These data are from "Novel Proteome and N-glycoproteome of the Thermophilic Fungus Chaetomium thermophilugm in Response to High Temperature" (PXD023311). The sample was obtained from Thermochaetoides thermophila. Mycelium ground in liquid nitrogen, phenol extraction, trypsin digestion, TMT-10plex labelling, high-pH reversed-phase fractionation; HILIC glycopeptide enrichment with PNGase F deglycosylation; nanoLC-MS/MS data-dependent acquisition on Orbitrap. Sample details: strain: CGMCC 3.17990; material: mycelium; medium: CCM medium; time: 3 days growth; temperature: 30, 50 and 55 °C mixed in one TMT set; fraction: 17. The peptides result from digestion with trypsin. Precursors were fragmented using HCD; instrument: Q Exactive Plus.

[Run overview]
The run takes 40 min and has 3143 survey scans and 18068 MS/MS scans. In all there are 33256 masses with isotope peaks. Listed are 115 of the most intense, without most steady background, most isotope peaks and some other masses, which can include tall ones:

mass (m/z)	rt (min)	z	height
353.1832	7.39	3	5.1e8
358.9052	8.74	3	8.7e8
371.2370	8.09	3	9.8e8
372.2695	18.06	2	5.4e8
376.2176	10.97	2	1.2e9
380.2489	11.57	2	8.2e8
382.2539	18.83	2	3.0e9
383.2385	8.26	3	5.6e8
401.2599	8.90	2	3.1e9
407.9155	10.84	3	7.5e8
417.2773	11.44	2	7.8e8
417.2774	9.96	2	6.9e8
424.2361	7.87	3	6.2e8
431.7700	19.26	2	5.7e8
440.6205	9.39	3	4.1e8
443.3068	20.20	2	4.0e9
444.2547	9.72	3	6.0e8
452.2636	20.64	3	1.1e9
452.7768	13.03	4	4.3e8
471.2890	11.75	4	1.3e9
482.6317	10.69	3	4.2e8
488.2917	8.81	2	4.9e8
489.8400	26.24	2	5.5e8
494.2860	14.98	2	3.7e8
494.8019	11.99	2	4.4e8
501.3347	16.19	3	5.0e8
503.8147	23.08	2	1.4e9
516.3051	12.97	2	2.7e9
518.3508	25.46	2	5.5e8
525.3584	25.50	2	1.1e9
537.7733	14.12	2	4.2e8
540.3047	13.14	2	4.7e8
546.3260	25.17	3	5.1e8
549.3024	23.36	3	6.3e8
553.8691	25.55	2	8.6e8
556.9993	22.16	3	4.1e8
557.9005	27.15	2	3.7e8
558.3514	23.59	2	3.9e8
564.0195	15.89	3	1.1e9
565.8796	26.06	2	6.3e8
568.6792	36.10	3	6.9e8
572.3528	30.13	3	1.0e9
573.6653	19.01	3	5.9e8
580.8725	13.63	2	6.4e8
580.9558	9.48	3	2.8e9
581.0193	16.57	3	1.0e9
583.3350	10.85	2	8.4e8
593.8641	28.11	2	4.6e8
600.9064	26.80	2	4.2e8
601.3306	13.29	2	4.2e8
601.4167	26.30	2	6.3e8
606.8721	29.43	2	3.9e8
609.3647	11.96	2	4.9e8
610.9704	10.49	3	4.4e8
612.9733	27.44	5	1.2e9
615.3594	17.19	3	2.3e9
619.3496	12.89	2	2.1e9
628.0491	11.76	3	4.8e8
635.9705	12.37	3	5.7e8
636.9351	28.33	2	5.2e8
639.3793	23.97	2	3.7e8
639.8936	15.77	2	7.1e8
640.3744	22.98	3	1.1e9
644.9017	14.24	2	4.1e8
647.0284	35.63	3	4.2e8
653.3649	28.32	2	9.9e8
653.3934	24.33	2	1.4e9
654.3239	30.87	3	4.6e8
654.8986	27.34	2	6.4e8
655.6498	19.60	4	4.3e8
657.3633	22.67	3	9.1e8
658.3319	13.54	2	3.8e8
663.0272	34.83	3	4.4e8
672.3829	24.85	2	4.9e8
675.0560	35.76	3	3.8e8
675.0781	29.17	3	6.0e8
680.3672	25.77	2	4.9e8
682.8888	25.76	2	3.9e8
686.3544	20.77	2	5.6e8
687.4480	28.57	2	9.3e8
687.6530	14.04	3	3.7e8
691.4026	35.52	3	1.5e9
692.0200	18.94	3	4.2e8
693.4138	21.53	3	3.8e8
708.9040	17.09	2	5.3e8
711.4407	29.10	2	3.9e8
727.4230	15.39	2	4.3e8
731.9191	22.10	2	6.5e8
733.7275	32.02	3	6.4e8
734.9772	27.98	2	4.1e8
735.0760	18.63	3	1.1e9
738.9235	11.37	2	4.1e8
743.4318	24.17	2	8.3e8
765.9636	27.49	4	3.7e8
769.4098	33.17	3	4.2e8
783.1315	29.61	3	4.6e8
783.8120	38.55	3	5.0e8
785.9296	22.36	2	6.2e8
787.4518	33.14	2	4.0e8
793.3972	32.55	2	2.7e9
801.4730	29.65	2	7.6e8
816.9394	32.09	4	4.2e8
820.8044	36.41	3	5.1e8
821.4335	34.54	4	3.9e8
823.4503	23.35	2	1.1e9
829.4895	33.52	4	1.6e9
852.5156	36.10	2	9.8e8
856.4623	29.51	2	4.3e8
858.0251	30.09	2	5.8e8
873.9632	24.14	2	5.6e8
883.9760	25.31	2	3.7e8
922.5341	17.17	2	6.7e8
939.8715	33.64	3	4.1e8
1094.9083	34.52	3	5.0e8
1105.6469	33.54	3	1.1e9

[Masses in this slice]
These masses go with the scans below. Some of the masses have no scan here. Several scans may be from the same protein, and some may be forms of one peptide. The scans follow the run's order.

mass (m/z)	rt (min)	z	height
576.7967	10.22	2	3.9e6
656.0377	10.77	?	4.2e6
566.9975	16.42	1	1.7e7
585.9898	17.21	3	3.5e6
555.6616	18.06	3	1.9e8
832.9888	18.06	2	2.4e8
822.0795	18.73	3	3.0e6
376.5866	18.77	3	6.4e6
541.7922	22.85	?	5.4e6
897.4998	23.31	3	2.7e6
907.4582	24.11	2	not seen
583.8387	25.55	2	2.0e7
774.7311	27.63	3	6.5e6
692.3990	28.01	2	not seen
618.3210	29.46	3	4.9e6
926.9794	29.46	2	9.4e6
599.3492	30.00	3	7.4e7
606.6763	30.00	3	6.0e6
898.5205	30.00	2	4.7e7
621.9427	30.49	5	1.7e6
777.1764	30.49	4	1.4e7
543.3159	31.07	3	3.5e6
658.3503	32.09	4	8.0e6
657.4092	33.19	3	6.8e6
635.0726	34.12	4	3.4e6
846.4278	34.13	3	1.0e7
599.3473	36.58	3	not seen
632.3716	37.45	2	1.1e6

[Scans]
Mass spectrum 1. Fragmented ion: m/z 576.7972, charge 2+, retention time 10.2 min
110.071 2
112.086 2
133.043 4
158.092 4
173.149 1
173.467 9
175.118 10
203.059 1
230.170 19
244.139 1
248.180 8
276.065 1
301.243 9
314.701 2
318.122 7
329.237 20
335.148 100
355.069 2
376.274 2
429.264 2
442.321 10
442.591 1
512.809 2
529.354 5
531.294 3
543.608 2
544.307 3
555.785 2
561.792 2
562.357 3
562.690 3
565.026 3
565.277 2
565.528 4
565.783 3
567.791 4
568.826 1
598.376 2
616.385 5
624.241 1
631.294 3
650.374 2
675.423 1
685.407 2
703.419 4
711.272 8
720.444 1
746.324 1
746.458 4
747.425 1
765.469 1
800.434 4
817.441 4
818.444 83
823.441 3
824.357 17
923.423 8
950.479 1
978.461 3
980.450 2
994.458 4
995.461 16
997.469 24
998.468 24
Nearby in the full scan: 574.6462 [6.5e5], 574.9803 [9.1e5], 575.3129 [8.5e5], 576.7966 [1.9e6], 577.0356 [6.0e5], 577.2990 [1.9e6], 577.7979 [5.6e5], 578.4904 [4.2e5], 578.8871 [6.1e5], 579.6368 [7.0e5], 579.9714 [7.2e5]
Ions assigned:
- 175.118: y1
- 335.148: y2
- 624.241: y5
- 711.272: y6
- 824.357: y7
- 329.237: b1
- 442.321: b2
- 529.354: b3
- 616.385: b4
- 703.419: b5
- 818.444: b6
- 158.092: y1-NH3
- 318.122: y2-NH3
- 598.376: b4-H2O
- 685.407: b5-H2O
- 800.434: b6-H2O
- 301.243: a1
- 675.423: a5
- 567.791: parent-H2O(2+)
- 276.065: internal DC[Carbamidomethyl]
- 112.086: imm R-NH3
- 133.043: imm C(cam)
- 230.170: intact tag
Possible sequences:
* [TMT6plex]-VISSSDC[Carbamidomethyl]R - confident, 99%

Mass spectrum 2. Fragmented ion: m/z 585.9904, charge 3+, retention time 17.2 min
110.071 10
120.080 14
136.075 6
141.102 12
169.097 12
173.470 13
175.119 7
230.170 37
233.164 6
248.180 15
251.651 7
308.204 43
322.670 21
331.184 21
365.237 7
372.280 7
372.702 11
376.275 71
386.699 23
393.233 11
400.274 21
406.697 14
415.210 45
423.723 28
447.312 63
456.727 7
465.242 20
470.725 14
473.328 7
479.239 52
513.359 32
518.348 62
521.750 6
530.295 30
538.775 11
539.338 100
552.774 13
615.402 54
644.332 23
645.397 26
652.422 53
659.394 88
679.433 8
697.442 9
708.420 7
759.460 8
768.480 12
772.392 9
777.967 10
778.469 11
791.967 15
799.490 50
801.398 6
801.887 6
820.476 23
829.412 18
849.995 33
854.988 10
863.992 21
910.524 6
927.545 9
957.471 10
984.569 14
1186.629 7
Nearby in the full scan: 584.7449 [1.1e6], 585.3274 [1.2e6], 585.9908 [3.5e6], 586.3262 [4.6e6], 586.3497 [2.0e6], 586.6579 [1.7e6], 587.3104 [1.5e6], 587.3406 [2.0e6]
Ions assigned:
- 376.275: y1
- 539.338: y2
- 652.422: y3
- 799.490: y4
- 927.545: y5
- 984.569: y6
- 393.233: b1
- 530.295: b2
- 644.332: b3
- 322.670: b3(2+)
- 772.392: b4
- 386.699: b4(2+)
- 829.412: b5
- 415.210: b5(2+)
- 957.471: b6
- 479.239: b6(2+)
- 552.774: b7(2+)
- 910.524: y5-NH3
- 406.697: b5-NH3(2+)
- 470.725: b6-NH3(2+)
- 365.237: a1
- 110.071: imm H
- 120.080: imm F
- 136.075: imm Y
- 230.170: intact tag
Possible sequences:
* [TMT6plex]-YHNQGQFLYK[TMT6plex] - confident, 99%
Likely interfering peptide: [TMT6plex]-GILPSAPGRPAAPPAGSPAAK[TMT6plex], 4+, precursor 586.10. Ions: b2 400.274, y2 447.312, b3 513.359, y3 518.348, y4 615.402, b5 697.442, b6 768.480

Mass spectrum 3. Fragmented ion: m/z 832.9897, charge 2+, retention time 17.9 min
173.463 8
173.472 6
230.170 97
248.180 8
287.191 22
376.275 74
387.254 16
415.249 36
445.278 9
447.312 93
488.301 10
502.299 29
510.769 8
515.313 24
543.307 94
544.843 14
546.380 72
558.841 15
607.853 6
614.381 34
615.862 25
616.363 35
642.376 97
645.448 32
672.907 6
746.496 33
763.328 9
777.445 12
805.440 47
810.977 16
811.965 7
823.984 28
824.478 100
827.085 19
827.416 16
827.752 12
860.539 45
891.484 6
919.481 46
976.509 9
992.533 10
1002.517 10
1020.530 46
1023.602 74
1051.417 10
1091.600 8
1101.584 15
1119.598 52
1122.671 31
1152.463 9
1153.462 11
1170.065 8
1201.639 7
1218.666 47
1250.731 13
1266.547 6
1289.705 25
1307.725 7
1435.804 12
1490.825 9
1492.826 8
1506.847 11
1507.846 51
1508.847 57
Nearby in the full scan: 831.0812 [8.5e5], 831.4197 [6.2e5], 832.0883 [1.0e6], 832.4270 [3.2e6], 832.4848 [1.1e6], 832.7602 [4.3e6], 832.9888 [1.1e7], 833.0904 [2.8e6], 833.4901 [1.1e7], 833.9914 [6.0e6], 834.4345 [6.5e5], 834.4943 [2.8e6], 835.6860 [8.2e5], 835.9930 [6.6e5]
Ions assigned:
- 376.275: y1
- 447.312: y2
- 546.380: y3
- 645.448: y4
- 746.496: y5
- 860.539: y6
- 1023.602: y7
- 1122.671: y8
- 1250.731: y9
- 287.191: b1
- 415.249: b2
- 543.307: b3
- 642.376: b4
- 805.440: b5
- 919.481: b6
- 1020.530: b7
- 1119.598: b8
- 1218.666: b9
- 1289.705: b10
- 1002.517: b7-H2O
- 1101.584: b8-H2O
- 1201.639: b9-NH3
- 387.254: a2
- 515.313: a3
- 614.381: a4
- 777.445: a5
- 891.484: a6
- 992.533: a7
- 1091.600: a8
- 823.984: parent-H2O(2+)
- 824.478: parent-NH3(2+)
- 230.170: intact tag
Possible sequences:
* [TMT6plex]-GQQVYNTVVAK[TMT6plex] - confident, 99%

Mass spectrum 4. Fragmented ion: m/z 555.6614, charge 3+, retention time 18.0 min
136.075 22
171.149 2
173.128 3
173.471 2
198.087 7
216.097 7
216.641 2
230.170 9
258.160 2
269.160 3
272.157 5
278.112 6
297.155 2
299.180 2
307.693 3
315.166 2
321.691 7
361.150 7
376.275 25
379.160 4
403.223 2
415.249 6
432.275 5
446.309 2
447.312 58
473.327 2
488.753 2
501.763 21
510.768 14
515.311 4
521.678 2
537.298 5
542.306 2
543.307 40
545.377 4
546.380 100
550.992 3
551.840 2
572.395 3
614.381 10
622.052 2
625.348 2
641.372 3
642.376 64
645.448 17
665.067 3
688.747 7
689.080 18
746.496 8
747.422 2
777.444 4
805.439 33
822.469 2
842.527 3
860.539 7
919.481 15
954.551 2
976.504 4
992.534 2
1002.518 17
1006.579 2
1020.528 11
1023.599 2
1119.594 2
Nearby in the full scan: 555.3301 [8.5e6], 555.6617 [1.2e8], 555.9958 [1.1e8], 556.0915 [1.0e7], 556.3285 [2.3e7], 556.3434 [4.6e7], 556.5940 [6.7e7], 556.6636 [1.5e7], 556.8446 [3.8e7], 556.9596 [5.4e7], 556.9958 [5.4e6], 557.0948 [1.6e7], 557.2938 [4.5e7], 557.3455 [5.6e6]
Same neutral mass as scan 3, in a different charge state and at about the same time. Shared peaks include scan 3's b8, y1, y2, y3, y4, y5, y6 and y7.
Ions assigned:
- 376.275: y1
- 447.312: y2
- 546.380: y3
- 645.448: y4
- 746.496: y5
- 860.539: y6
- 1023.599: y7
- 415.249: b2
- 543.307: b3
- 642.376: b4
- 805.439: b5
- 919.481: b6
- 1020.528: b7
- 1119.594: b8
- 842.527: y6-H2O
- 1006.579: y7-NH3
- 625.348: b4-NH3
- 1002.518: b7-H2O
- 515.311: a3
- 614.381: a4
- 777.444: a5
- 992.534: a7
- 198.087: internal NT-H2O
- 216.097: internal NT
- 278.112: internal YN
- 297.155: internal NTV-H2O
- 315.166: internal NTV
- 361.150: internal YNT-H2O
- 379.160: internal YNT
- 136.075: imm Y
- 230.170: intact tag
Possible sequences:
* [TMT6plex]-GQQVYNTVVAK[TMT6plex] - confident, 99%

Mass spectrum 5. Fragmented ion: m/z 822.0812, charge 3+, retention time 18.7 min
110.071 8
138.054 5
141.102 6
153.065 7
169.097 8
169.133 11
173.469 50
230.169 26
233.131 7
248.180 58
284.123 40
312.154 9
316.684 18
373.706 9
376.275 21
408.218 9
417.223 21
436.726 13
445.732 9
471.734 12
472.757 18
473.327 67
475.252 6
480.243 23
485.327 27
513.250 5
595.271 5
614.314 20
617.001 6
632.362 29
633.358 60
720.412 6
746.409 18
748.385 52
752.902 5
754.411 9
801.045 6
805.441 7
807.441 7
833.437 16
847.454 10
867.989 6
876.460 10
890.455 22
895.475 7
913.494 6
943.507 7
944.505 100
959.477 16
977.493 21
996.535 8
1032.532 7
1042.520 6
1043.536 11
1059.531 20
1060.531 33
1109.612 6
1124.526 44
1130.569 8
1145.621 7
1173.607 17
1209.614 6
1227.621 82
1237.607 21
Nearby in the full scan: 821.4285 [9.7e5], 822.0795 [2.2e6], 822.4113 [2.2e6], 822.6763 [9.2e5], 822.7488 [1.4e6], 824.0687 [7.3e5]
Ions assigned:
- 376.275: y1
- 473.327: y2
- 633.358: y3
- 748.385: y4
- 847.454: y5
- 944.505: y6
- 472.757: y6(2+)
- 1059.531: y7
- 1130.569: y8
- 1227.621: y9
- 614.314: y9(2+)
- 485.327: b3
- 632.362: b4
- 746.409: b5
- 833.437: b6
- 890.455: b7
- 977.493: b8
- 1124.526: b9
- 1237.607: b10
- 1209.614: y9-H2O
- 913.494: b8-CH4SO
- 959.477: b8-H2O
- 1060.531: b9-CH4SO
- 1173.607: b10-CH4SO
- 805.441: a6
- 141.102: internal PA-CO
- 169.097: internal PA
- 284.123: internal PAD
- 312.154: internal DPV
- 480.243: internal PADPV
- 595.271: internal PADPVD
- 230.169: intact tag
Possible sequences:
* [TMT6plex]-AAIM[Oxidation]NSGSM[Oxidation]IPADPVDC[Carbamidomethyl]PK[TMT6plex] - confident, 99%

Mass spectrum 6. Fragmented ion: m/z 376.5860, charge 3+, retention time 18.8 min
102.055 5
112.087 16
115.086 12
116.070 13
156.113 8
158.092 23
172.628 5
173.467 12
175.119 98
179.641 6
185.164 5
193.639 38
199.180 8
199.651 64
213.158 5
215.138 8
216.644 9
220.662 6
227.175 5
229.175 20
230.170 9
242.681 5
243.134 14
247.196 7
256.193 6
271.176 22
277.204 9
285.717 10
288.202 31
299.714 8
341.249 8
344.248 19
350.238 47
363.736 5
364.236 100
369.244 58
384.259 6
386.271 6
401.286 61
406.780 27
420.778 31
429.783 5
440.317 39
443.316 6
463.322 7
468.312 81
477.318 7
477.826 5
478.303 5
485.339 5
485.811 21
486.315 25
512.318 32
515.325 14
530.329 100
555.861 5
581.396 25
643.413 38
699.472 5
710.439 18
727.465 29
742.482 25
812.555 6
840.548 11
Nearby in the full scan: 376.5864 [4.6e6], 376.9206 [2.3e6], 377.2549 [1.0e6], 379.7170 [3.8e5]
Ions assigned:
- 175.119: y1
- 288.202: y2
- 401.286: y3
- 530.329: y4
- 643.413: y5
- 742.482: y6
- 386.271: b1
- 193.639: b1(2+)
- 485.339: b2
- 299.714: b3(2+)
- 727.465: b4
- 364.236: b4(2+)
- 840.548: b5
- 420.778: b5(2+)
- 477.318: b6(2+)
- 158.092: y1-NH3
- 271.176: y2-NH3
- 384.259: y3-NH3
- 512.318: y4-H2O
- 468.312: b2-NH3
- 581.396: b3-NH3
- 710.439: b4-NH3
- 699.472: a4
- 812.555: a5
- 185.164: internal VI-CO
- 199.180: internal LL-CO
- 213.158: internal VI
- 215.138: internal IE-CO
- 227.175: internal LL
- 243.134: internal IE
- 102.055: imm E
- 112.087: imm R-NH3
- 230.170: intact tag
Possible sequences:
* [TMT6plex]-RVIELLR - confident, 99%

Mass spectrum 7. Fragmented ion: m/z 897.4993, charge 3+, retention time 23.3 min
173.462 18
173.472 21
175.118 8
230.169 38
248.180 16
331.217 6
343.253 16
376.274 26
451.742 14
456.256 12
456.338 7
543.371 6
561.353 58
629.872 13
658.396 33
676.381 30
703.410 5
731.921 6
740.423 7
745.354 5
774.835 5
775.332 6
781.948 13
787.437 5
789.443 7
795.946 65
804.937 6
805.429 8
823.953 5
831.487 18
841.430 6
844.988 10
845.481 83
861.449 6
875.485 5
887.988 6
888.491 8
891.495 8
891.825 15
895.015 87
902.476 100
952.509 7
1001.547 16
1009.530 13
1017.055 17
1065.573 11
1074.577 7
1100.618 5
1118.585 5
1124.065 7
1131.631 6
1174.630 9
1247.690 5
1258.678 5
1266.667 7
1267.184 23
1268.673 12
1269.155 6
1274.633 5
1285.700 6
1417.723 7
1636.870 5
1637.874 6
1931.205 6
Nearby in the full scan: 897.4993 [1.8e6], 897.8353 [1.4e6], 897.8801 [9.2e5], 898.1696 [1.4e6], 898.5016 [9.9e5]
Ions assigned:
- 376.274: y1
- 561.353: y3
- 676.381: y4
- 805.429: y5
- 902.476: y6
- 451.742: y6(2+)
- 1001.547: y7
- 1100.618: y8
- 1285.700: y10
- 1017.055: y14(2+)
- 1074.577: y15(2+)
- 1174.630: y17(2+)
- 343.253: b1
- 456.338: b2
- 543.371: b3
- 658.396: b4
- 629.872: b7(2+)
- 703.410: b8(2+)
- 731.921: b9(2+)
- 795.946: b10(2+)
- 845.481: b11(2+)
- 895.015: b12(2+)
- 1065.573: b15(2+)
- 1268.673: y10-NH3
- 787.437: b10-NH3(2+)
- 891.495: parent-H2O(3+)
- 891.825: parent-NH3(3+)
- 230.169: intact tag
Possible sequences:
* [TMT6plex]-IISDK[TMT6plex]NEFGQVVPEN[Deamidated]GQK[TMT6plex] - confident, 99%

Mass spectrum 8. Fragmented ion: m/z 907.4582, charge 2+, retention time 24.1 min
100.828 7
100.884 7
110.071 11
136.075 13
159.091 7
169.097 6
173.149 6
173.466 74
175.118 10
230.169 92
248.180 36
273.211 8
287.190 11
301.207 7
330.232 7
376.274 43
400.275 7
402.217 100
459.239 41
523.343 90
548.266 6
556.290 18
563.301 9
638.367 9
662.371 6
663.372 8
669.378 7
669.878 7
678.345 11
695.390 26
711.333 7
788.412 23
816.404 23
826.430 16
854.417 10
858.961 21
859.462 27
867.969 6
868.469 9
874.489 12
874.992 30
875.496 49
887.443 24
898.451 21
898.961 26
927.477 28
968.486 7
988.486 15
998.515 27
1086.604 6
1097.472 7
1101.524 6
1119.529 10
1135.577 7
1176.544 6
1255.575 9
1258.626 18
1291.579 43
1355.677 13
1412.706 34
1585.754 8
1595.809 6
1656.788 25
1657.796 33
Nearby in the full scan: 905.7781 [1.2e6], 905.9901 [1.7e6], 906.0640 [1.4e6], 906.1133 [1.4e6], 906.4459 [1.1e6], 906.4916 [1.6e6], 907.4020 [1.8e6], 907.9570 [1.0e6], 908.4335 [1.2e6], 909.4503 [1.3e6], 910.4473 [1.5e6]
Ions assigned:
- 376.274: y1
- 523.343: y2
- 638.367: y3
- 695.390: y4
- 826.430: y5
- 927.477: y6
- 998.515: y7
- 1258.626: y9
- 1355.677: y10
- 678.345: y10(2+)
- 1412.706: y11
- 287.190: b1
- 402.217: b2
- 459.239: b3
- 556.290: b4
- 816.404: b6
- 887.443: b7
- 988.486: b8
- 1119.529: b9
- 1176.544: b10
- 1291.579: b11
- 1101.524: b9-H2O
- 788.412: a6
- 898.451: parent-H2O(2+)
- 136.075: imm Y
- 230.169: intact tag
- 898.961: parent-H2O(2+)+i
Possible sequences:
* [TMT6plex]-GDGPPYATMGDFK[TMT6plex] - confident, 99%

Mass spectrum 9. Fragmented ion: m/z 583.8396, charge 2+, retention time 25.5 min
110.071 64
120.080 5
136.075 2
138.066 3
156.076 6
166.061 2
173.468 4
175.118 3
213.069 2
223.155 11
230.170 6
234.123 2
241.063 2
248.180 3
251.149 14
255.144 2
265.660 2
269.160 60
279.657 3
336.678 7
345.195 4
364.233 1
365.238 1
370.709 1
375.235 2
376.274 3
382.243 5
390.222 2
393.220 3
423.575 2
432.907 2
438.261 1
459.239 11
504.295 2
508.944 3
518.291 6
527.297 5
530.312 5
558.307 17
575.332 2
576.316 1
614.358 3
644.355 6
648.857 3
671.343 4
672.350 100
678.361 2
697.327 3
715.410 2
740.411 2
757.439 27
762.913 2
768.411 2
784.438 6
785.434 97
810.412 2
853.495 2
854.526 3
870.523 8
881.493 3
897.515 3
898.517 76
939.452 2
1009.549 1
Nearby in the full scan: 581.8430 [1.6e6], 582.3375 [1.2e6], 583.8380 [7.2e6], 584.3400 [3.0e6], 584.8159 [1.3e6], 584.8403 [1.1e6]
Ions assigned:
- 269.160: y2
- 382.243: y3
- 345.195: b1
- 459.239: b2
- 558.307: b3
- 672.350: b4
- 785.434: b5
- 898.517: b6
- 518.291: b7(2+)
- 251.149: y2-H2O
- 364.233: y3-H2O
- 768.411: b5-NH3
- 881.493: b6-NH3
- 530.312: a3
- 644.355: a4
- 757.439: a5
- 870.523: a6
- 110.071: imm H
- 230.170: intact tag
Possible sequences:
* [TMT6plex]-N[Deamidated]NVNILHI - leaning, 75%
* [TMT6plex]-NN[Deamidated]VNILHI - doubtful, 20%
The doubt is over which residue is modified.

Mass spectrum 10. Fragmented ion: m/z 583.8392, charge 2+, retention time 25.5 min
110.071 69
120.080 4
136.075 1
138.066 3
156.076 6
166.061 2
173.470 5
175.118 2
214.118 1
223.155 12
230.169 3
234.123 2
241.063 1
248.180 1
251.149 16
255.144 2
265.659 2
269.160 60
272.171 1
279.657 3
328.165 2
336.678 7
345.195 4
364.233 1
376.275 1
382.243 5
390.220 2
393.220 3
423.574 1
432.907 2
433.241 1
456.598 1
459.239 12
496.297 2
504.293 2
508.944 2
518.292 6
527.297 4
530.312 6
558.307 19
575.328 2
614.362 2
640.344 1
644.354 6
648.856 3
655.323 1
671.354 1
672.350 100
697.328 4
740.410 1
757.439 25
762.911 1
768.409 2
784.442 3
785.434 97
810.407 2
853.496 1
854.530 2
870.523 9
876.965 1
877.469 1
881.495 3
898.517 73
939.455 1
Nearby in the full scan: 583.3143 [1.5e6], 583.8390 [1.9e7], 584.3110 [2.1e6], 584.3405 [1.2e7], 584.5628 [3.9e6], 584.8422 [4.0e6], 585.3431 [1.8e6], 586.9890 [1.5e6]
Ions assigned:
- 269.160: y2
- 382.243: y3
- 345.195: b1
- 459.239: b2
- 558.307: b3
- 672.350: b4
- 785.434: b5
- 898.517: b6
- 518.292: b7(2+)
- 251.149: y2-H2O
- 364.233: y3-H2O
- 655.323: b4-NH3
- 768.409: b5-NH3
- 881.495: b6-NH3
- 530.312: a3
- 644.354: a4
- 757.439: a5
- 870.523: a6
- 575.328: parent-NH3(2+)
- 214.118: internal NV
- 110.071: imm H
- 230.169: intact tag
Possible sequences:
* [TMT6plex]-N[Deamidated]NVNILHI - leaning, 70%
* [TMT6plex]-NN[Deamidated]VNILHI - doubtful, 30%
The doubt is over which residue is modified.

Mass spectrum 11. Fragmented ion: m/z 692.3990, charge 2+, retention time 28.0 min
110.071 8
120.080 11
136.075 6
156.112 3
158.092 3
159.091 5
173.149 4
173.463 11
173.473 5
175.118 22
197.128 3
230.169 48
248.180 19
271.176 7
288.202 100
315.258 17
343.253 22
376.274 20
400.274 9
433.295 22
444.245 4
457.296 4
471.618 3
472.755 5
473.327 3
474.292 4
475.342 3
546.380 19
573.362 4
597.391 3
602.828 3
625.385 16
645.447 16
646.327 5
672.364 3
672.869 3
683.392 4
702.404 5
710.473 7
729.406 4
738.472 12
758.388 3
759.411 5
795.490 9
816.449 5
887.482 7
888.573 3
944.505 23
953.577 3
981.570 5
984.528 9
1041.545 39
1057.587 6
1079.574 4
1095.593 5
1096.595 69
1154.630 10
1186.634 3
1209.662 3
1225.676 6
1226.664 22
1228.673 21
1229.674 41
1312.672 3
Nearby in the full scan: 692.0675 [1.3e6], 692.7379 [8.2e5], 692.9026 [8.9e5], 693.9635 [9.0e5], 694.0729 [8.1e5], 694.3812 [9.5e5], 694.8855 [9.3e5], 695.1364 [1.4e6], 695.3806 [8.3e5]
Ions assigned:
- 175.118: y1
- 288.202: y2
- 646.327: y5
- 759.411: y6
- 984.528: y8
- 1041.545: y9
- 343.253: b1
- 400.274: b2
- 625.385: b4
- 738.472: b5
- 795.490: b6
- 981.570: b7
- 1096.595: b8
- 158.092: y1-NH3
- 271.176: y2-NH3
- 1079.574: b8-NH3
- 315.258: a1
- 597.391: a4
- 710.473: a5
- 953.577: a7
- 683.392: parent-H2O(2+)
- 159.091: imm W
- 230.169: intact tag
Possible sequences:
* [TMT6plex]-IGPQIGWDLR - confident, 99%

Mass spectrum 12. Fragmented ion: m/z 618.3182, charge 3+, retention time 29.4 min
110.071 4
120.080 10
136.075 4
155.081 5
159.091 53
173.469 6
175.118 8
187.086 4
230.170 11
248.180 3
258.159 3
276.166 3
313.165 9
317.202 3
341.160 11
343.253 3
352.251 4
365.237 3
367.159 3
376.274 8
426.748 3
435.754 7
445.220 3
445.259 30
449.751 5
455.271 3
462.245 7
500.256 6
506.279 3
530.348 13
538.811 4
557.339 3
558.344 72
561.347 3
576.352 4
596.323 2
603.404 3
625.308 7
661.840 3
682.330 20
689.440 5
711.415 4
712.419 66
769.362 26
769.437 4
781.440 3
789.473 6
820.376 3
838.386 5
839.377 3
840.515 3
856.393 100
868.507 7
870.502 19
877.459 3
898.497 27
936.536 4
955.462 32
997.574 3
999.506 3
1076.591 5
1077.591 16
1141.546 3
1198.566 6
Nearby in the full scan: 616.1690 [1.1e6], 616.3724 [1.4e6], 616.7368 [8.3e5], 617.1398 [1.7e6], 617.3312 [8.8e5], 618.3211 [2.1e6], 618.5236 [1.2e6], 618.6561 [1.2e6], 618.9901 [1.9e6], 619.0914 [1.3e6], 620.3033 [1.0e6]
Ions assigned:
- 175.118: y1
- 276.166: y2
- 462.245: y3
- 625.308: y4
- 682.330: y5
- 769.362: y6
- 856.393: y7
- 955.462: y8
- 1141.546: y9
- 1198.566: y10
- 317.202: b1
- 445.259: b2
- 558.344: b3
- 712.419: b5
- 898.497: b6
- 997.574: b7
- 258.159: y2-H2O
- 445.220: y3-NH3
- 838.386: y7-H2O
- 530.348: a3
- 870.502: a6
- 155.081: internal PG
- 341.160: internal PGW
- 136.075: imm Y
- 159.091: imm W
- 230.170: intact tag
Possible sequences:
* [TMT6plex]-SQLPGWVSSGYWTR - fairly confident, 90%

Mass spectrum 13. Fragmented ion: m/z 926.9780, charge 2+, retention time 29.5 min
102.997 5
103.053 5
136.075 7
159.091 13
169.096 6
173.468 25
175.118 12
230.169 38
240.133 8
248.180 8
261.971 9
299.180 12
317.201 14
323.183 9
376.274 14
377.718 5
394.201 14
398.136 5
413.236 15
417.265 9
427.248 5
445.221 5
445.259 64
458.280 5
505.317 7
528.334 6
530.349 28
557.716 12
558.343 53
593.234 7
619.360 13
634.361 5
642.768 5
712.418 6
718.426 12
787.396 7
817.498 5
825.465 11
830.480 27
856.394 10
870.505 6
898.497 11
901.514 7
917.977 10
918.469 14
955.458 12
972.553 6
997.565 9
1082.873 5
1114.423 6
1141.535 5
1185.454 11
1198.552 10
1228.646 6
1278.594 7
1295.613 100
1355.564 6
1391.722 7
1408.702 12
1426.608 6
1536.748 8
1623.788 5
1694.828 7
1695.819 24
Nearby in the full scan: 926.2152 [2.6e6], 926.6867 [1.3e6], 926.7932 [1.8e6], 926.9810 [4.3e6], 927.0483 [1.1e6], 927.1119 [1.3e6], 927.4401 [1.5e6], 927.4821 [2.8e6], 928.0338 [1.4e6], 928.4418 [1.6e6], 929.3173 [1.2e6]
Same neutral mass as scan 12, in a different charge state and at about the same time. Recurring here: scan 12's b5, b6, b7, y1, y7, y8, y9 and y10.
Ions assigned:
- 175.118: y1
- 856.394: y7
- 955.458: y8
- 1141.535: y9
- 1198.552: y10
- 1295.613: y11
- 1408.702: y12
- 1536.748: y13
- 317.201: b1
- 445.259: b2
- 558.343: b3
- 712.418: b5
- 898.497: b6
- 997.565: b7
- 1228.646: b10
- 1391.722: b11
- 445.221: y3-NH3
- 1278.594: y11-NH3
- 427.248: b2-H2O
- 417.265: a2
- 530.349: a3
- 870.505: a6
- 917.977: parent-H2O(2+)
- 918.469: parent-NH3(2+)
- 136.075: imm Y
- 159.091: imm W
- 230.169: intact tag
Possible sequences:
* [TMT6plex]-SQLPGWVSSGYWTR - confident, 99%

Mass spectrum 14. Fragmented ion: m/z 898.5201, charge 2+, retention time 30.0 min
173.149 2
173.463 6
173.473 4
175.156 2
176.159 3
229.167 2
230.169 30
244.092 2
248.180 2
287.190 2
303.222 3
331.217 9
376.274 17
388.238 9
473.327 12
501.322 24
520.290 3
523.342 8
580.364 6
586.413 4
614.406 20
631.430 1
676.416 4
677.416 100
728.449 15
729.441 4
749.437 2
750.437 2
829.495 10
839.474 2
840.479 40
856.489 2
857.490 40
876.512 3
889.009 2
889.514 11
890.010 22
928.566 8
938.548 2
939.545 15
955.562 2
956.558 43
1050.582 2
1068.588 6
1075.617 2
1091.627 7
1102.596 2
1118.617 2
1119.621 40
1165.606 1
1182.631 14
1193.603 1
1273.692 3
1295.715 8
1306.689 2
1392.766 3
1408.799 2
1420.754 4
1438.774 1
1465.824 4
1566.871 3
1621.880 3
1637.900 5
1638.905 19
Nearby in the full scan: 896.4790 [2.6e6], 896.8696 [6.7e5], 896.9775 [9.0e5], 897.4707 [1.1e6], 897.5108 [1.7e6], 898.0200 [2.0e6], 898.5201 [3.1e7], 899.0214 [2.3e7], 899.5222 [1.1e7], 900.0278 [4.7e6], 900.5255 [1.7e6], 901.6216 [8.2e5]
Ions assigned:
- 376.274: y1
- 523.342: y2
- 580.364: y3
- 677.416: y4
- 840.479: y5
- 939.545: y6
- 1068.588: y7
- 1182.631: y8
- 1295.715: y9
- 1408.799: y10
- 1465.824: y11
- 331.217: b1
- 388.238: b2
- 501.322: b3
- 614.406: b4
- 728.449: b5
- 857.490: b6
- 956.558: b7
- 1119.621: b8
- 1273.692: b10
- 1420.754: b11
- 1050.582: y7-H2O
- 1165.606: y8-NH3
- 839.474: b6-H2O
- 938.548: b7-H2O
- 1102.596: b8-NH3
- 303.222: a1
- 473.327: a3
- 586.413: a4
- 829.495: a6
- 928.566: a7
- 1091.627: a8
- 1392.766: a11
- 889.514: parent-H2O(2+)
- 890.010: parent-NH3(2+)
- 244.092: internal NE
- 230.169: intact tag
Possible sequences:
* [TMT6plex]-TGLLNEVYPGFK[TMT6plex] - confident, 99%

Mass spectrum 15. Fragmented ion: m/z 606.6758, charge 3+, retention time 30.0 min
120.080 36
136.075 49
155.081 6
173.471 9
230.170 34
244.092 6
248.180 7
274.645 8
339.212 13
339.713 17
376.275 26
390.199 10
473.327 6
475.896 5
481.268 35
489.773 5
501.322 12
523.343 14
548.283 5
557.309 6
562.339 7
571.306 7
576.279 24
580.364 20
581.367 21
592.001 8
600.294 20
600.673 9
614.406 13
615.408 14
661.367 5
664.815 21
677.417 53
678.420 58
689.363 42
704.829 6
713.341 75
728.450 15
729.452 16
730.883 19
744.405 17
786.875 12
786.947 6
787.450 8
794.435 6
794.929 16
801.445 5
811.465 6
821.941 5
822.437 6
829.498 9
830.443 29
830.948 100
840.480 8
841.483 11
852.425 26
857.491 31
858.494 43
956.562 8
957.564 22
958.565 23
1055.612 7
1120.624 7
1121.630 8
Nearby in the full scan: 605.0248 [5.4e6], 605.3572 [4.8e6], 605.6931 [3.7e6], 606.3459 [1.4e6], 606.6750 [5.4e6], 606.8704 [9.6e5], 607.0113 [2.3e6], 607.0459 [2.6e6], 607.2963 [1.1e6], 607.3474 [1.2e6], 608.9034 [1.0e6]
Ions assigned: -
Possible sequences: no reliable match

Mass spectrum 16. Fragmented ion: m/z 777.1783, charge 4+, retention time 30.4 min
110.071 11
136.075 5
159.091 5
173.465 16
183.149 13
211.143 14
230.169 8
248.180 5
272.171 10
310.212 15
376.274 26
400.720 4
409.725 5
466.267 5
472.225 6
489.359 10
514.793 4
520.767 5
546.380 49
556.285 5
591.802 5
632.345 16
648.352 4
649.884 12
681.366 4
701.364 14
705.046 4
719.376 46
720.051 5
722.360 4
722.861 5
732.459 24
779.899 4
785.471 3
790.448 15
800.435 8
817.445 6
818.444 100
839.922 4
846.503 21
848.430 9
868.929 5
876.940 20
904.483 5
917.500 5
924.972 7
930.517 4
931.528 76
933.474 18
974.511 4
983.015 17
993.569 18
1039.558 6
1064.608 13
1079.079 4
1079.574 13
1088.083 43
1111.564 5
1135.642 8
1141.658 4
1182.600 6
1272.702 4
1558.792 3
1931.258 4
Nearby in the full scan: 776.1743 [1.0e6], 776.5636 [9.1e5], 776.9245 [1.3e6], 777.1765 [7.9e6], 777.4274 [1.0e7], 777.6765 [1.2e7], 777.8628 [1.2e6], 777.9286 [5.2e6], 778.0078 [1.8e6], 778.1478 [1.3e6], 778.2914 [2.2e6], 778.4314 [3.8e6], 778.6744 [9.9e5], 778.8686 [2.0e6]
Ions assigned:
- 376.274: y1
- 489.359: y2
- 546.380: y3
- 732.459: y4
- 846.503: y5
- 993.569: y6
- 1064.608: y7
- 1135.642: y8
- 1272.702: y9
- 1558.792: y12
- 779.899: y12(2+)
- 848.430: y13(2+)
- 876.940: y14(2+)
- 933.474: y15(2+)
- 983.015: y16(2+)
- 1039.558: y17(2+)
- 1088.083: y18(2+)
- 632.345: b4
- 719.376: b5
- 818.444: b6
- 931.528: b7
- 1141.658: b9
- 917.500: b16(2+)
- 681.366: b18(3+)
- 705.046: b19(3+)
- 839.922: y13-NH3(2+)
- 924.972: y15-NH3(2+)
- 974.511: y16-NH3(2+)
- 1079.079: y18-H2O(2+)
- 1079.574: y18-NH3(2+)
- 701.364: b5-H2O
- 800.435: b6-H2O
- 790.448: a6
- 183.149: internal IP-CO
- 211.143: internal IP
- 310.212: internal VIP
- 110.071: imm H
- 159.091: imm W
- 230.169: intact tag
Possible sequences:
* [TMT6plex]-SVTDSVIPIVIGHGNDHAAFNWGIK[TMT6plex] - confident, 99%

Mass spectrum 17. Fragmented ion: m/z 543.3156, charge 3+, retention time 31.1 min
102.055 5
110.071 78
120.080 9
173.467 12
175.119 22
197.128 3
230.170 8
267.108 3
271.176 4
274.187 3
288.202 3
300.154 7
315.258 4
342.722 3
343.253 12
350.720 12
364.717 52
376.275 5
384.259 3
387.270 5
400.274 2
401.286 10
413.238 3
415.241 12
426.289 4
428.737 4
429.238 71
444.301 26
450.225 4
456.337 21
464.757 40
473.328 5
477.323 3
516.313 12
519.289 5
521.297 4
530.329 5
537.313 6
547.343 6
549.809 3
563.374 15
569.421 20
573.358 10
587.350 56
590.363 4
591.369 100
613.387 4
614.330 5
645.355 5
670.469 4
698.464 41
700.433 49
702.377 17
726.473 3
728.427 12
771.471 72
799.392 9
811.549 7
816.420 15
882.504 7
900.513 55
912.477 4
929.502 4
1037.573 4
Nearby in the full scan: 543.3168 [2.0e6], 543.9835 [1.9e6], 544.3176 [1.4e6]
Ions assigned:
- 175.119: y1
- 288.202: y2
- 401.286: y3
- 530.329: y4
- 587.350: y5
- 700.433: y6
- 350.720: y6(2+)
- 771.471: y7
- 900.513: y8
- 1037.573: y9
- 519.289: y9(2+)
- 343.253: b1
- 444.301: b2
- 591.369: b3
- 728.427: b4
- 364.717: b4(2+)
- 429.238: b5(2+)
- 464.757: b6(2+)
- 521.297: b7(2+)
- 549.809: b8(2+)
- 614.330: b9(2+)
- 271.176: y2-NH3
- 384.259: y3-NH3
- 882.504: y8-H2O
- 426.289: b2-H2O
- 573.358: b3-H2O
- 315.258: a1
- 563.374: a3
- 537.313: parent-H2O(3+)
- 267.108: internal HE
- 300.154: internal LGE
- 413.238: internal LGEL
- 102.055: imm E
- 110.071: imm H
- 120.080: imm F
- 230.170: intact tag
Possible sequences:
* [TMT6plex]-ITFHEALGELLR - confident, 99%

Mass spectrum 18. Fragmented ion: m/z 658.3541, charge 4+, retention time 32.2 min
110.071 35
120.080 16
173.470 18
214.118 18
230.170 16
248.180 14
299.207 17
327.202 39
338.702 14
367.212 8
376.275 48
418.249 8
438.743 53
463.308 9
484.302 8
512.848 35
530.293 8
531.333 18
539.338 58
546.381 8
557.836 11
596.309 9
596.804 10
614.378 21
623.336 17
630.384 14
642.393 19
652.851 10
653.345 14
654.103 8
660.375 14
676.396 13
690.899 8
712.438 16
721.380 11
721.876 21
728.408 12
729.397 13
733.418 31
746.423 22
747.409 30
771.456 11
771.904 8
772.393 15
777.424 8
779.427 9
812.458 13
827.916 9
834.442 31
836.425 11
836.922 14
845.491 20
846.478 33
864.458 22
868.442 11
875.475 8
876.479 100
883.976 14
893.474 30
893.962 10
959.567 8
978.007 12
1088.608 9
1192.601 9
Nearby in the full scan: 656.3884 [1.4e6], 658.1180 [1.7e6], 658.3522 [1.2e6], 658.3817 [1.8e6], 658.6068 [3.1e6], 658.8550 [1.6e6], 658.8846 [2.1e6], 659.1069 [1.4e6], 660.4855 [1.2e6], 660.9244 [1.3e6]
Ions assigned:
- 376.275: y1
- 539.338: y2
- 676.396: y3
- 338.702: y3(2+)
- 733.418: y4
- 367.212: y4(2+)
- 864.458: y5
- 596.309: y8(2+)
- 652.851: y9(2+)
- 721.380: y10(2+)
- 771.904: y11(2+)
- 836.425: y12(2+)
- 418.249: b2
- 531.333: b3
- 660.375: b4
- 747.409: b5
- 846.478: b6
- 959.567: b7
- 1088.608: b8
- 777.424: b12(2+)
- 834.442: b13(2+)
- 883.976: b14(2+)
- 978.007: b16(2+)
- 827.916: y12-NH3(2+)
- 729.397: b5-H2O
- 654.103: parent-NH3(4+)
- 214.118: internal NV
- 110.071: imm H
- 230.170: intact tag
- 836.922: y12(2+)+i
Possible sequences:
* [TMT6plex]-STLQ[Deamidated]SVIETHINNVMGHYK[TMT6plex] - confident, 98%

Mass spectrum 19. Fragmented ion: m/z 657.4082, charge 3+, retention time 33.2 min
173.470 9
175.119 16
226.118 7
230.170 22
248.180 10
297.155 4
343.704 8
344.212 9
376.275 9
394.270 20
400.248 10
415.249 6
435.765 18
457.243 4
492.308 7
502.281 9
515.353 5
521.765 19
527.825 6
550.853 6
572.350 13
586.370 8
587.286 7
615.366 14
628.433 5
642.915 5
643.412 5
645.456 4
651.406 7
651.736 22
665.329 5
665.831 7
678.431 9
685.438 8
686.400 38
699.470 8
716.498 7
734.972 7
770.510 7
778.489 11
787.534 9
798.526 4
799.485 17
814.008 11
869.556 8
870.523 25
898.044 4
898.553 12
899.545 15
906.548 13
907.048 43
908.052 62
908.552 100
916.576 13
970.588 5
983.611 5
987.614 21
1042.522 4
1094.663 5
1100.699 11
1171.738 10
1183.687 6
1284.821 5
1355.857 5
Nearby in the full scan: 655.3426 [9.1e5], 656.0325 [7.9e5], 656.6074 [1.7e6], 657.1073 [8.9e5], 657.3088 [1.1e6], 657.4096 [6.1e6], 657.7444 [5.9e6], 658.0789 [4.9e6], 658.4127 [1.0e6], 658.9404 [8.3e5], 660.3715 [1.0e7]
Ions assigned:
- 175.119: y1
- 645.456: y3
- 716.498: y4
- 787.534: y5
- 394.270: y5(2+)
- 916.576: y6
- 987.614: y7
- 1100.699: y8
- 550.853: y8(2+)
- 1171.738: y9
- 586.370: y9(2+)
- 1284.821: y10
- 642.915: y10(2+)
- 1355.857: y11
- 678.431: y11(2+)
- 734.972: y12(2+)
- 778.489: y13(2+)
- 814.008: y14(2+)
- 344.212: b1
- 415.249: b2
- 502.281: b3
- 615.366: b4
- 686.400: b5
- 799.485: b6
- 870.523: b7
- 983.611: b8
- 1183.687: b10
- 898.553: b14(2+)
- 515.353: y2-NH3
- 628.433: y3-NH3
- 699.470: y4-NH3
- 770.510: y5-NH3
- 899.545: y6-NH3
- 970.588: y7-NH3
- 651.406: parent-H2O(3+)
- 651.736: parent-NH3(3+)
- 230.170: intact tag
- 643.412: y10(2+)+i
Possible sequences:
* [TMT6plex]-NASLAIALAEAALK[TMT6plex]R - confident, 99%

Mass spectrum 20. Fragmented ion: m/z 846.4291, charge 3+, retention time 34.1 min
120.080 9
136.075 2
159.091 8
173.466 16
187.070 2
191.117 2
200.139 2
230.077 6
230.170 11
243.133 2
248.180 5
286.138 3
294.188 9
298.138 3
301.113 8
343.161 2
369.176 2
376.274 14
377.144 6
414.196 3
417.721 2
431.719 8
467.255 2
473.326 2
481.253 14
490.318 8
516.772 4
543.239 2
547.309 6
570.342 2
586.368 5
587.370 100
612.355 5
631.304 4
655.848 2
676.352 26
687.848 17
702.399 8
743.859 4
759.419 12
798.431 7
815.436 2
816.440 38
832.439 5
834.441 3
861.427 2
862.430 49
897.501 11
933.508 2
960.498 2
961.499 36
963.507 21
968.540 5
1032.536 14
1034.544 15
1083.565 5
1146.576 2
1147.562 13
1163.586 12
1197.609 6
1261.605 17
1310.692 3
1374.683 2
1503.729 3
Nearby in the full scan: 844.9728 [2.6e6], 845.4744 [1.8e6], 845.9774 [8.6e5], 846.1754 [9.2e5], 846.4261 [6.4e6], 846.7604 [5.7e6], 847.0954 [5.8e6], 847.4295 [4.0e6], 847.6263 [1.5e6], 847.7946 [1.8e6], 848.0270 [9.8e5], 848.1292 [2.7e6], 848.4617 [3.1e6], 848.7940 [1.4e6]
Ions assigned:
- 376.274: y1
- 490.318: y2
- 587.370: y3
- 294.188: y3(2+)
- 702.399: y4
- 759.419: y5
- 816.440: y6
- 963.507: y7
- 1034.544: y8
- 1163.586: y9
- 547.309: b3
- 676.352: b4
- 862.430: b5
- 961.499: b6
- 1032.536: b7
- 1147.562: b8
- 1261.605: b9
- 1374.683: b10
- 1503.729: b11
- 570.342: y3-NH3
- 798.431: y6-H2O
- 612.355: b4-CH4SO
- 897.501: b6-CH4SO
- 968.540: b7-CH4SO
- 1083.565: b8-CH4SO
- 1197.609: b9-CH4SO
- 1310.692: b10-CH4SO
- 834.441: a5
- 933.508: a6
- 187.070: internal AD
- 230.077: internal DN
- 243.133: internal LE
- 286.138: internal VAD
- 301.113: internal ADN
- 343.161: internal DNI
- 377.144: internal FGGD
- 414.196: internal ADNI
- 120.080: imm F
- 159.091: imm W
- 230.170: intact tag
Possible sequences:
* [TMT6plex]-M[Oxidation]GLEWVADNIEAFGGDPNK[TMT6plex] - confident, 99%

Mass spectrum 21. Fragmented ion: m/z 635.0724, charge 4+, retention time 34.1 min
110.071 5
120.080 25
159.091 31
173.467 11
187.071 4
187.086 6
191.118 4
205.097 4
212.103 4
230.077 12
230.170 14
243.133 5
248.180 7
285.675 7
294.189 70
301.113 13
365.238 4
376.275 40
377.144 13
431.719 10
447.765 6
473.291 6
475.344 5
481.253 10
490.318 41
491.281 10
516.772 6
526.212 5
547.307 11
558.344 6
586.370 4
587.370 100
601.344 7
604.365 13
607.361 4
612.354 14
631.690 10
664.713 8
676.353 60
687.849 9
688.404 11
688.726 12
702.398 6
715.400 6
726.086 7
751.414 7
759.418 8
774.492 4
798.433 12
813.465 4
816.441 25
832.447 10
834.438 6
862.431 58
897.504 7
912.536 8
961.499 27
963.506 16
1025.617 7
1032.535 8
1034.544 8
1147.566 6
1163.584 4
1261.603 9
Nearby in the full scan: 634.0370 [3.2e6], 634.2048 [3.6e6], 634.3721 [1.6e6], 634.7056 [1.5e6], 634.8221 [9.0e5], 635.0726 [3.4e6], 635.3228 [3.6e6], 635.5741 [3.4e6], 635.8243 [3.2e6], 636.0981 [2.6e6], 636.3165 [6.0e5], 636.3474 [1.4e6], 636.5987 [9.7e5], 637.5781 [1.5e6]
Same neutral mass as scan 20, in a different charge state and at about the same time. Shared peaks include scan 20's y3, y3(2+), y4, y5, y6, y7, y8 and y9.
Ions assigned:
- 376.275: y1
- 490.318: y2
- 587.370: y3
- 294.189: y3(2+)
- 702.398: y4
- 759.418: y5
- 816.441: y6
- 963.506: y7
- 1034.544: y8
- 1163.584: y9
- 547.307: b3
- 676.353: b4
- 862.431: b5
- 961.499: b6
- 1032.535: b7
- 1147.566: b8
- 1261.603: b9
- 473.291: y2-NH3
- 285.675: y3-NH3(2+)
- 798.433: y6-H2O
- 612.354: b4-CH4SO
- 897.504: b6-CH4SO
- 834.438: a5
- 187.071: internal AD
- 205.097: internal FG
- 212.103: internal PN
- 230.077: internal DN
- 243.133: internal LE
- 301.113: internal ADN
- 377.144: internal FGGD
- 120.080: imm F
- 159.091: imm W
- 230.170: intact tag
Possible sequences:
* [TMT6plex]-M[Oxidation]GLEWVADNIEAFGGDPNK[TMT6plex] - confident, 99%

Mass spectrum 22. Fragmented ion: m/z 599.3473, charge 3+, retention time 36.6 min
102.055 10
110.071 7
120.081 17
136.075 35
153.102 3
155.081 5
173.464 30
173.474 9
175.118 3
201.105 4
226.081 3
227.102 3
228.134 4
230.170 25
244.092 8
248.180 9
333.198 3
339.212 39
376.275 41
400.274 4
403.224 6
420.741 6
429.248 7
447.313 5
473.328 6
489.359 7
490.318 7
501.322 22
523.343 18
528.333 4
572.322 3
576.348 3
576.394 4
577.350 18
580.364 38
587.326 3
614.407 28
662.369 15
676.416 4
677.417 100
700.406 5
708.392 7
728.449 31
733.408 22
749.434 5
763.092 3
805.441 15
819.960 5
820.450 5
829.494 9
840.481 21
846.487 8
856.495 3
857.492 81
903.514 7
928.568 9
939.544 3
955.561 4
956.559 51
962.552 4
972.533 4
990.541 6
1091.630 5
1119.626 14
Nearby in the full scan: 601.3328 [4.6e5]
The same neutral mass as scan 14, at another charge, but 7 min later. Shared peaks include that scan's b7, b8, y1, y2, y3, y4, y5 and y6.
Ions assigned:
- 376.275: y1
- 523.343: y2
- 580.364: y3
- 677.417: y4
- 339.212: y4(2+)
- 840.481: y5
- 420.741: y5(2+)
- 939.544: y6
- 733.408: y11(2+)
- 501.322: b3
- 614.407: b4
- 728.449: b5
- 857.492: b6
- 956.559: b7
- 1119.626: b8
- 473.328: a3
- 829.494: a6
- 928.568: a7
- 1091.630: a8
- 155.081: internal PG
- 226.081: internal NE-H2O
- 228.134: internal LN
- 244.092: internal NE
- 102.055: imm E
- 120.081: imm F
- 136.075: imm Y
- 230.170: intact tag
Possible sequences:
* [TMT6plex]-TGLLNEVYPGFK[TMT6plex] - confident, 99%

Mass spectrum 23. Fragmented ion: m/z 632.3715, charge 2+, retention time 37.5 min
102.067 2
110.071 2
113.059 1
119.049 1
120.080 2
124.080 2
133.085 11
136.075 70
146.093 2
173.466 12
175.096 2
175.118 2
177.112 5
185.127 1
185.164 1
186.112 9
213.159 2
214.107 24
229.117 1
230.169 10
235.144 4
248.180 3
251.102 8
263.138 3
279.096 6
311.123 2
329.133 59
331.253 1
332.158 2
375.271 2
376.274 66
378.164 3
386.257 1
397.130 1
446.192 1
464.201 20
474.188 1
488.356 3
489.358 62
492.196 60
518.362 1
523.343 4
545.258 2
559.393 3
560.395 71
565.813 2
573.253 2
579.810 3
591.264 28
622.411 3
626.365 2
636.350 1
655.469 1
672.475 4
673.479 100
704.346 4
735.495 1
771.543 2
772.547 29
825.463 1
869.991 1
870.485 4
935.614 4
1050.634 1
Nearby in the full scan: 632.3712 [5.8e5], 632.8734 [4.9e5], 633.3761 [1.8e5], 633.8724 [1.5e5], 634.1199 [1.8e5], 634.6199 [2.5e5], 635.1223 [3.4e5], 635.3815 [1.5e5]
Ions assigned: -
Possible sequences: unidentified

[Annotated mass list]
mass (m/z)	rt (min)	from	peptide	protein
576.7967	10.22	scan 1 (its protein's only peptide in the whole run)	[TMT6plex]-VISSSDC[Carbamidomethyl]R	Nucleotide exchange factor SIL1 (G0S087) (rests on one peptide)
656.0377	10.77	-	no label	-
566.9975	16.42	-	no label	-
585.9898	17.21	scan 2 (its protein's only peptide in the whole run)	[TMT6plex]-YHNQGQFLYK[TMT6plex]	Probable dipeptidyl-aminopeptidase B (G0S3Y9) (rests on one peptide)
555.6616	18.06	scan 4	[TMT6plex]-GQQVYNTVVAK[TMT6plex]	Carboxylic ester hydrolase (G0S3E7)
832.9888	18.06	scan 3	[TMT6plex]-GQQVYNTVVAK[TMT6plex]	Carboxylic ester hydrolase (G0S3E7)
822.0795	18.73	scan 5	[TMT6plex]-AAIM[Oxidation]NSGSM[Oxidation]IPADPVDC[Carbamidomethyl]PK[TMT6plex]	Carboxylic ester hydrolase (G0S3E7)
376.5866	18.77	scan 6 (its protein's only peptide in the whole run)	[TMT6plex]-RVIELLR	60S ribosomal protein L36 (G0SBN1) (rests on one peptide)
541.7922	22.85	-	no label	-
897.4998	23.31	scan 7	[TMT6plex]-IISDK[TMT6plex]NEFGQVVPEN[Deamidated]GQK[TMT6plex]	Beta-xylanase (G0SBF1)
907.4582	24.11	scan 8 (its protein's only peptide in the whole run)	[TMT6plex]-GDGPPYATMGDFK[TMT6plex]	Uncharacterized protein (G0RYX1) (rests on one peptide)
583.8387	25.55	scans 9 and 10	[TMT6plex]-N[Deamidated]NVNILHI (site uncertain)	Carboxylic ester hydrolase (G0S3E7)
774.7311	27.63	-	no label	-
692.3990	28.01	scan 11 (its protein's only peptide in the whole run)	[TMT6plex]-IGPQIGWDLR	Tryptophan synthase (G0RYU7) (rests on one peptide)
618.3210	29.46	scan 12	[TMT6plex]-SQLPGWVSSGYWTR	Beta-xylanase (G0SBF1)
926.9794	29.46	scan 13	[TMT6plex]-SQLPGWVSSGYWTR	Beta-xylanase (G0SBF1)
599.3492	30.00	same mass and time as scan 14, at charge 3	[TMT6plex]-TGLLNEVYPGFK[TMT6plex]	Carboxylic ester hydrolase (G0S3E7)
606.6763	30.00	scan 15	no label	-
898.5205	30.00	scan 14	[TMT6plex]-TGLLNEVYPGFK[TMT6plex]	Carboxylic ester hydrolase (G0S3E7)
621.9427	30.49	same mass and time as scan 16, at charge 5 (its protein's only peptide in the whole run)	[TMT6plex]-SVTDSVIPIVIGHGNDHAAFNWGIK[TMT6plex]	Autophagy-related protein 27 (G0RYL7) (rests on one peptide)
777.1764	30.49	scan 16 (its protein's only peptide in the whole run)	[TMT6plex]-SVTDSVIPIVIGHGNDHAAFNWGIK[TMT6plex]	Autophagy-related protein 27 (G0RYL7) (rests on one peptide)
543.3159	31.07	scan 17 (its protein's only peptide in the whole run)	[TMT6plex]-ITFHEALGELLR	Zinc finger domain-containing protein (G0SFQ6) (rests on one peptide)
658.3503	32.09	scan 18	[TMT6plex]-STLQ[Deamidated]SVIETHINNVMGHYK[TMT6plex]	Beta-xylanase (G0SBF1)
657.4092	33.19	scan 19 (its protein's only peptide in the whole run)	[TMT6plex]-NASLAIALAEAALK[TMT6plex]R	Folylpolyglutamate synthase (G0SHY7) (rests on one peptide)
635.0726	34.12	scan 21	[TMT6plex]-M[Oxidation]GLEWVADNIEAFGGDPNK[TMT6plex]	Carboxylic ester hydrolase (G0S3E7)
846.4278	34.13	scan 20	[TMT6plex]-M[Oxidation]GLEWVADNIEAFGGDPNK[TMT6plex]	Carboxylic ester hydrolase (G0S3E7)
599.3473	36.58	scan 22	[TMT6plex]-TGLLNEVYPGFK[TMT6plex]	Carboxylic ester hydrolase (G0S3E7)
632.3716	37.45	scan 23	no label	-

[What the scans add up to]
- Scans 3, 4, 5, 9, 10, 14, 20, 21 and 22: 5 peptides of Carboxylic ester hydrolase (CTHT_0020750, G0S3E7, Chaetomium thermophilum). These scans cover residues 214-232, 266-295, 424-435 and 569-576 of its 576 residues.
- Scans 7, 12, 13 and 18: 3 peptides of Beta-xylanase (CTHT_0050050, G0SBF1, Chaetomium thermophilum). These scans cover residues 51-68 and 107-139 of its 628 residues.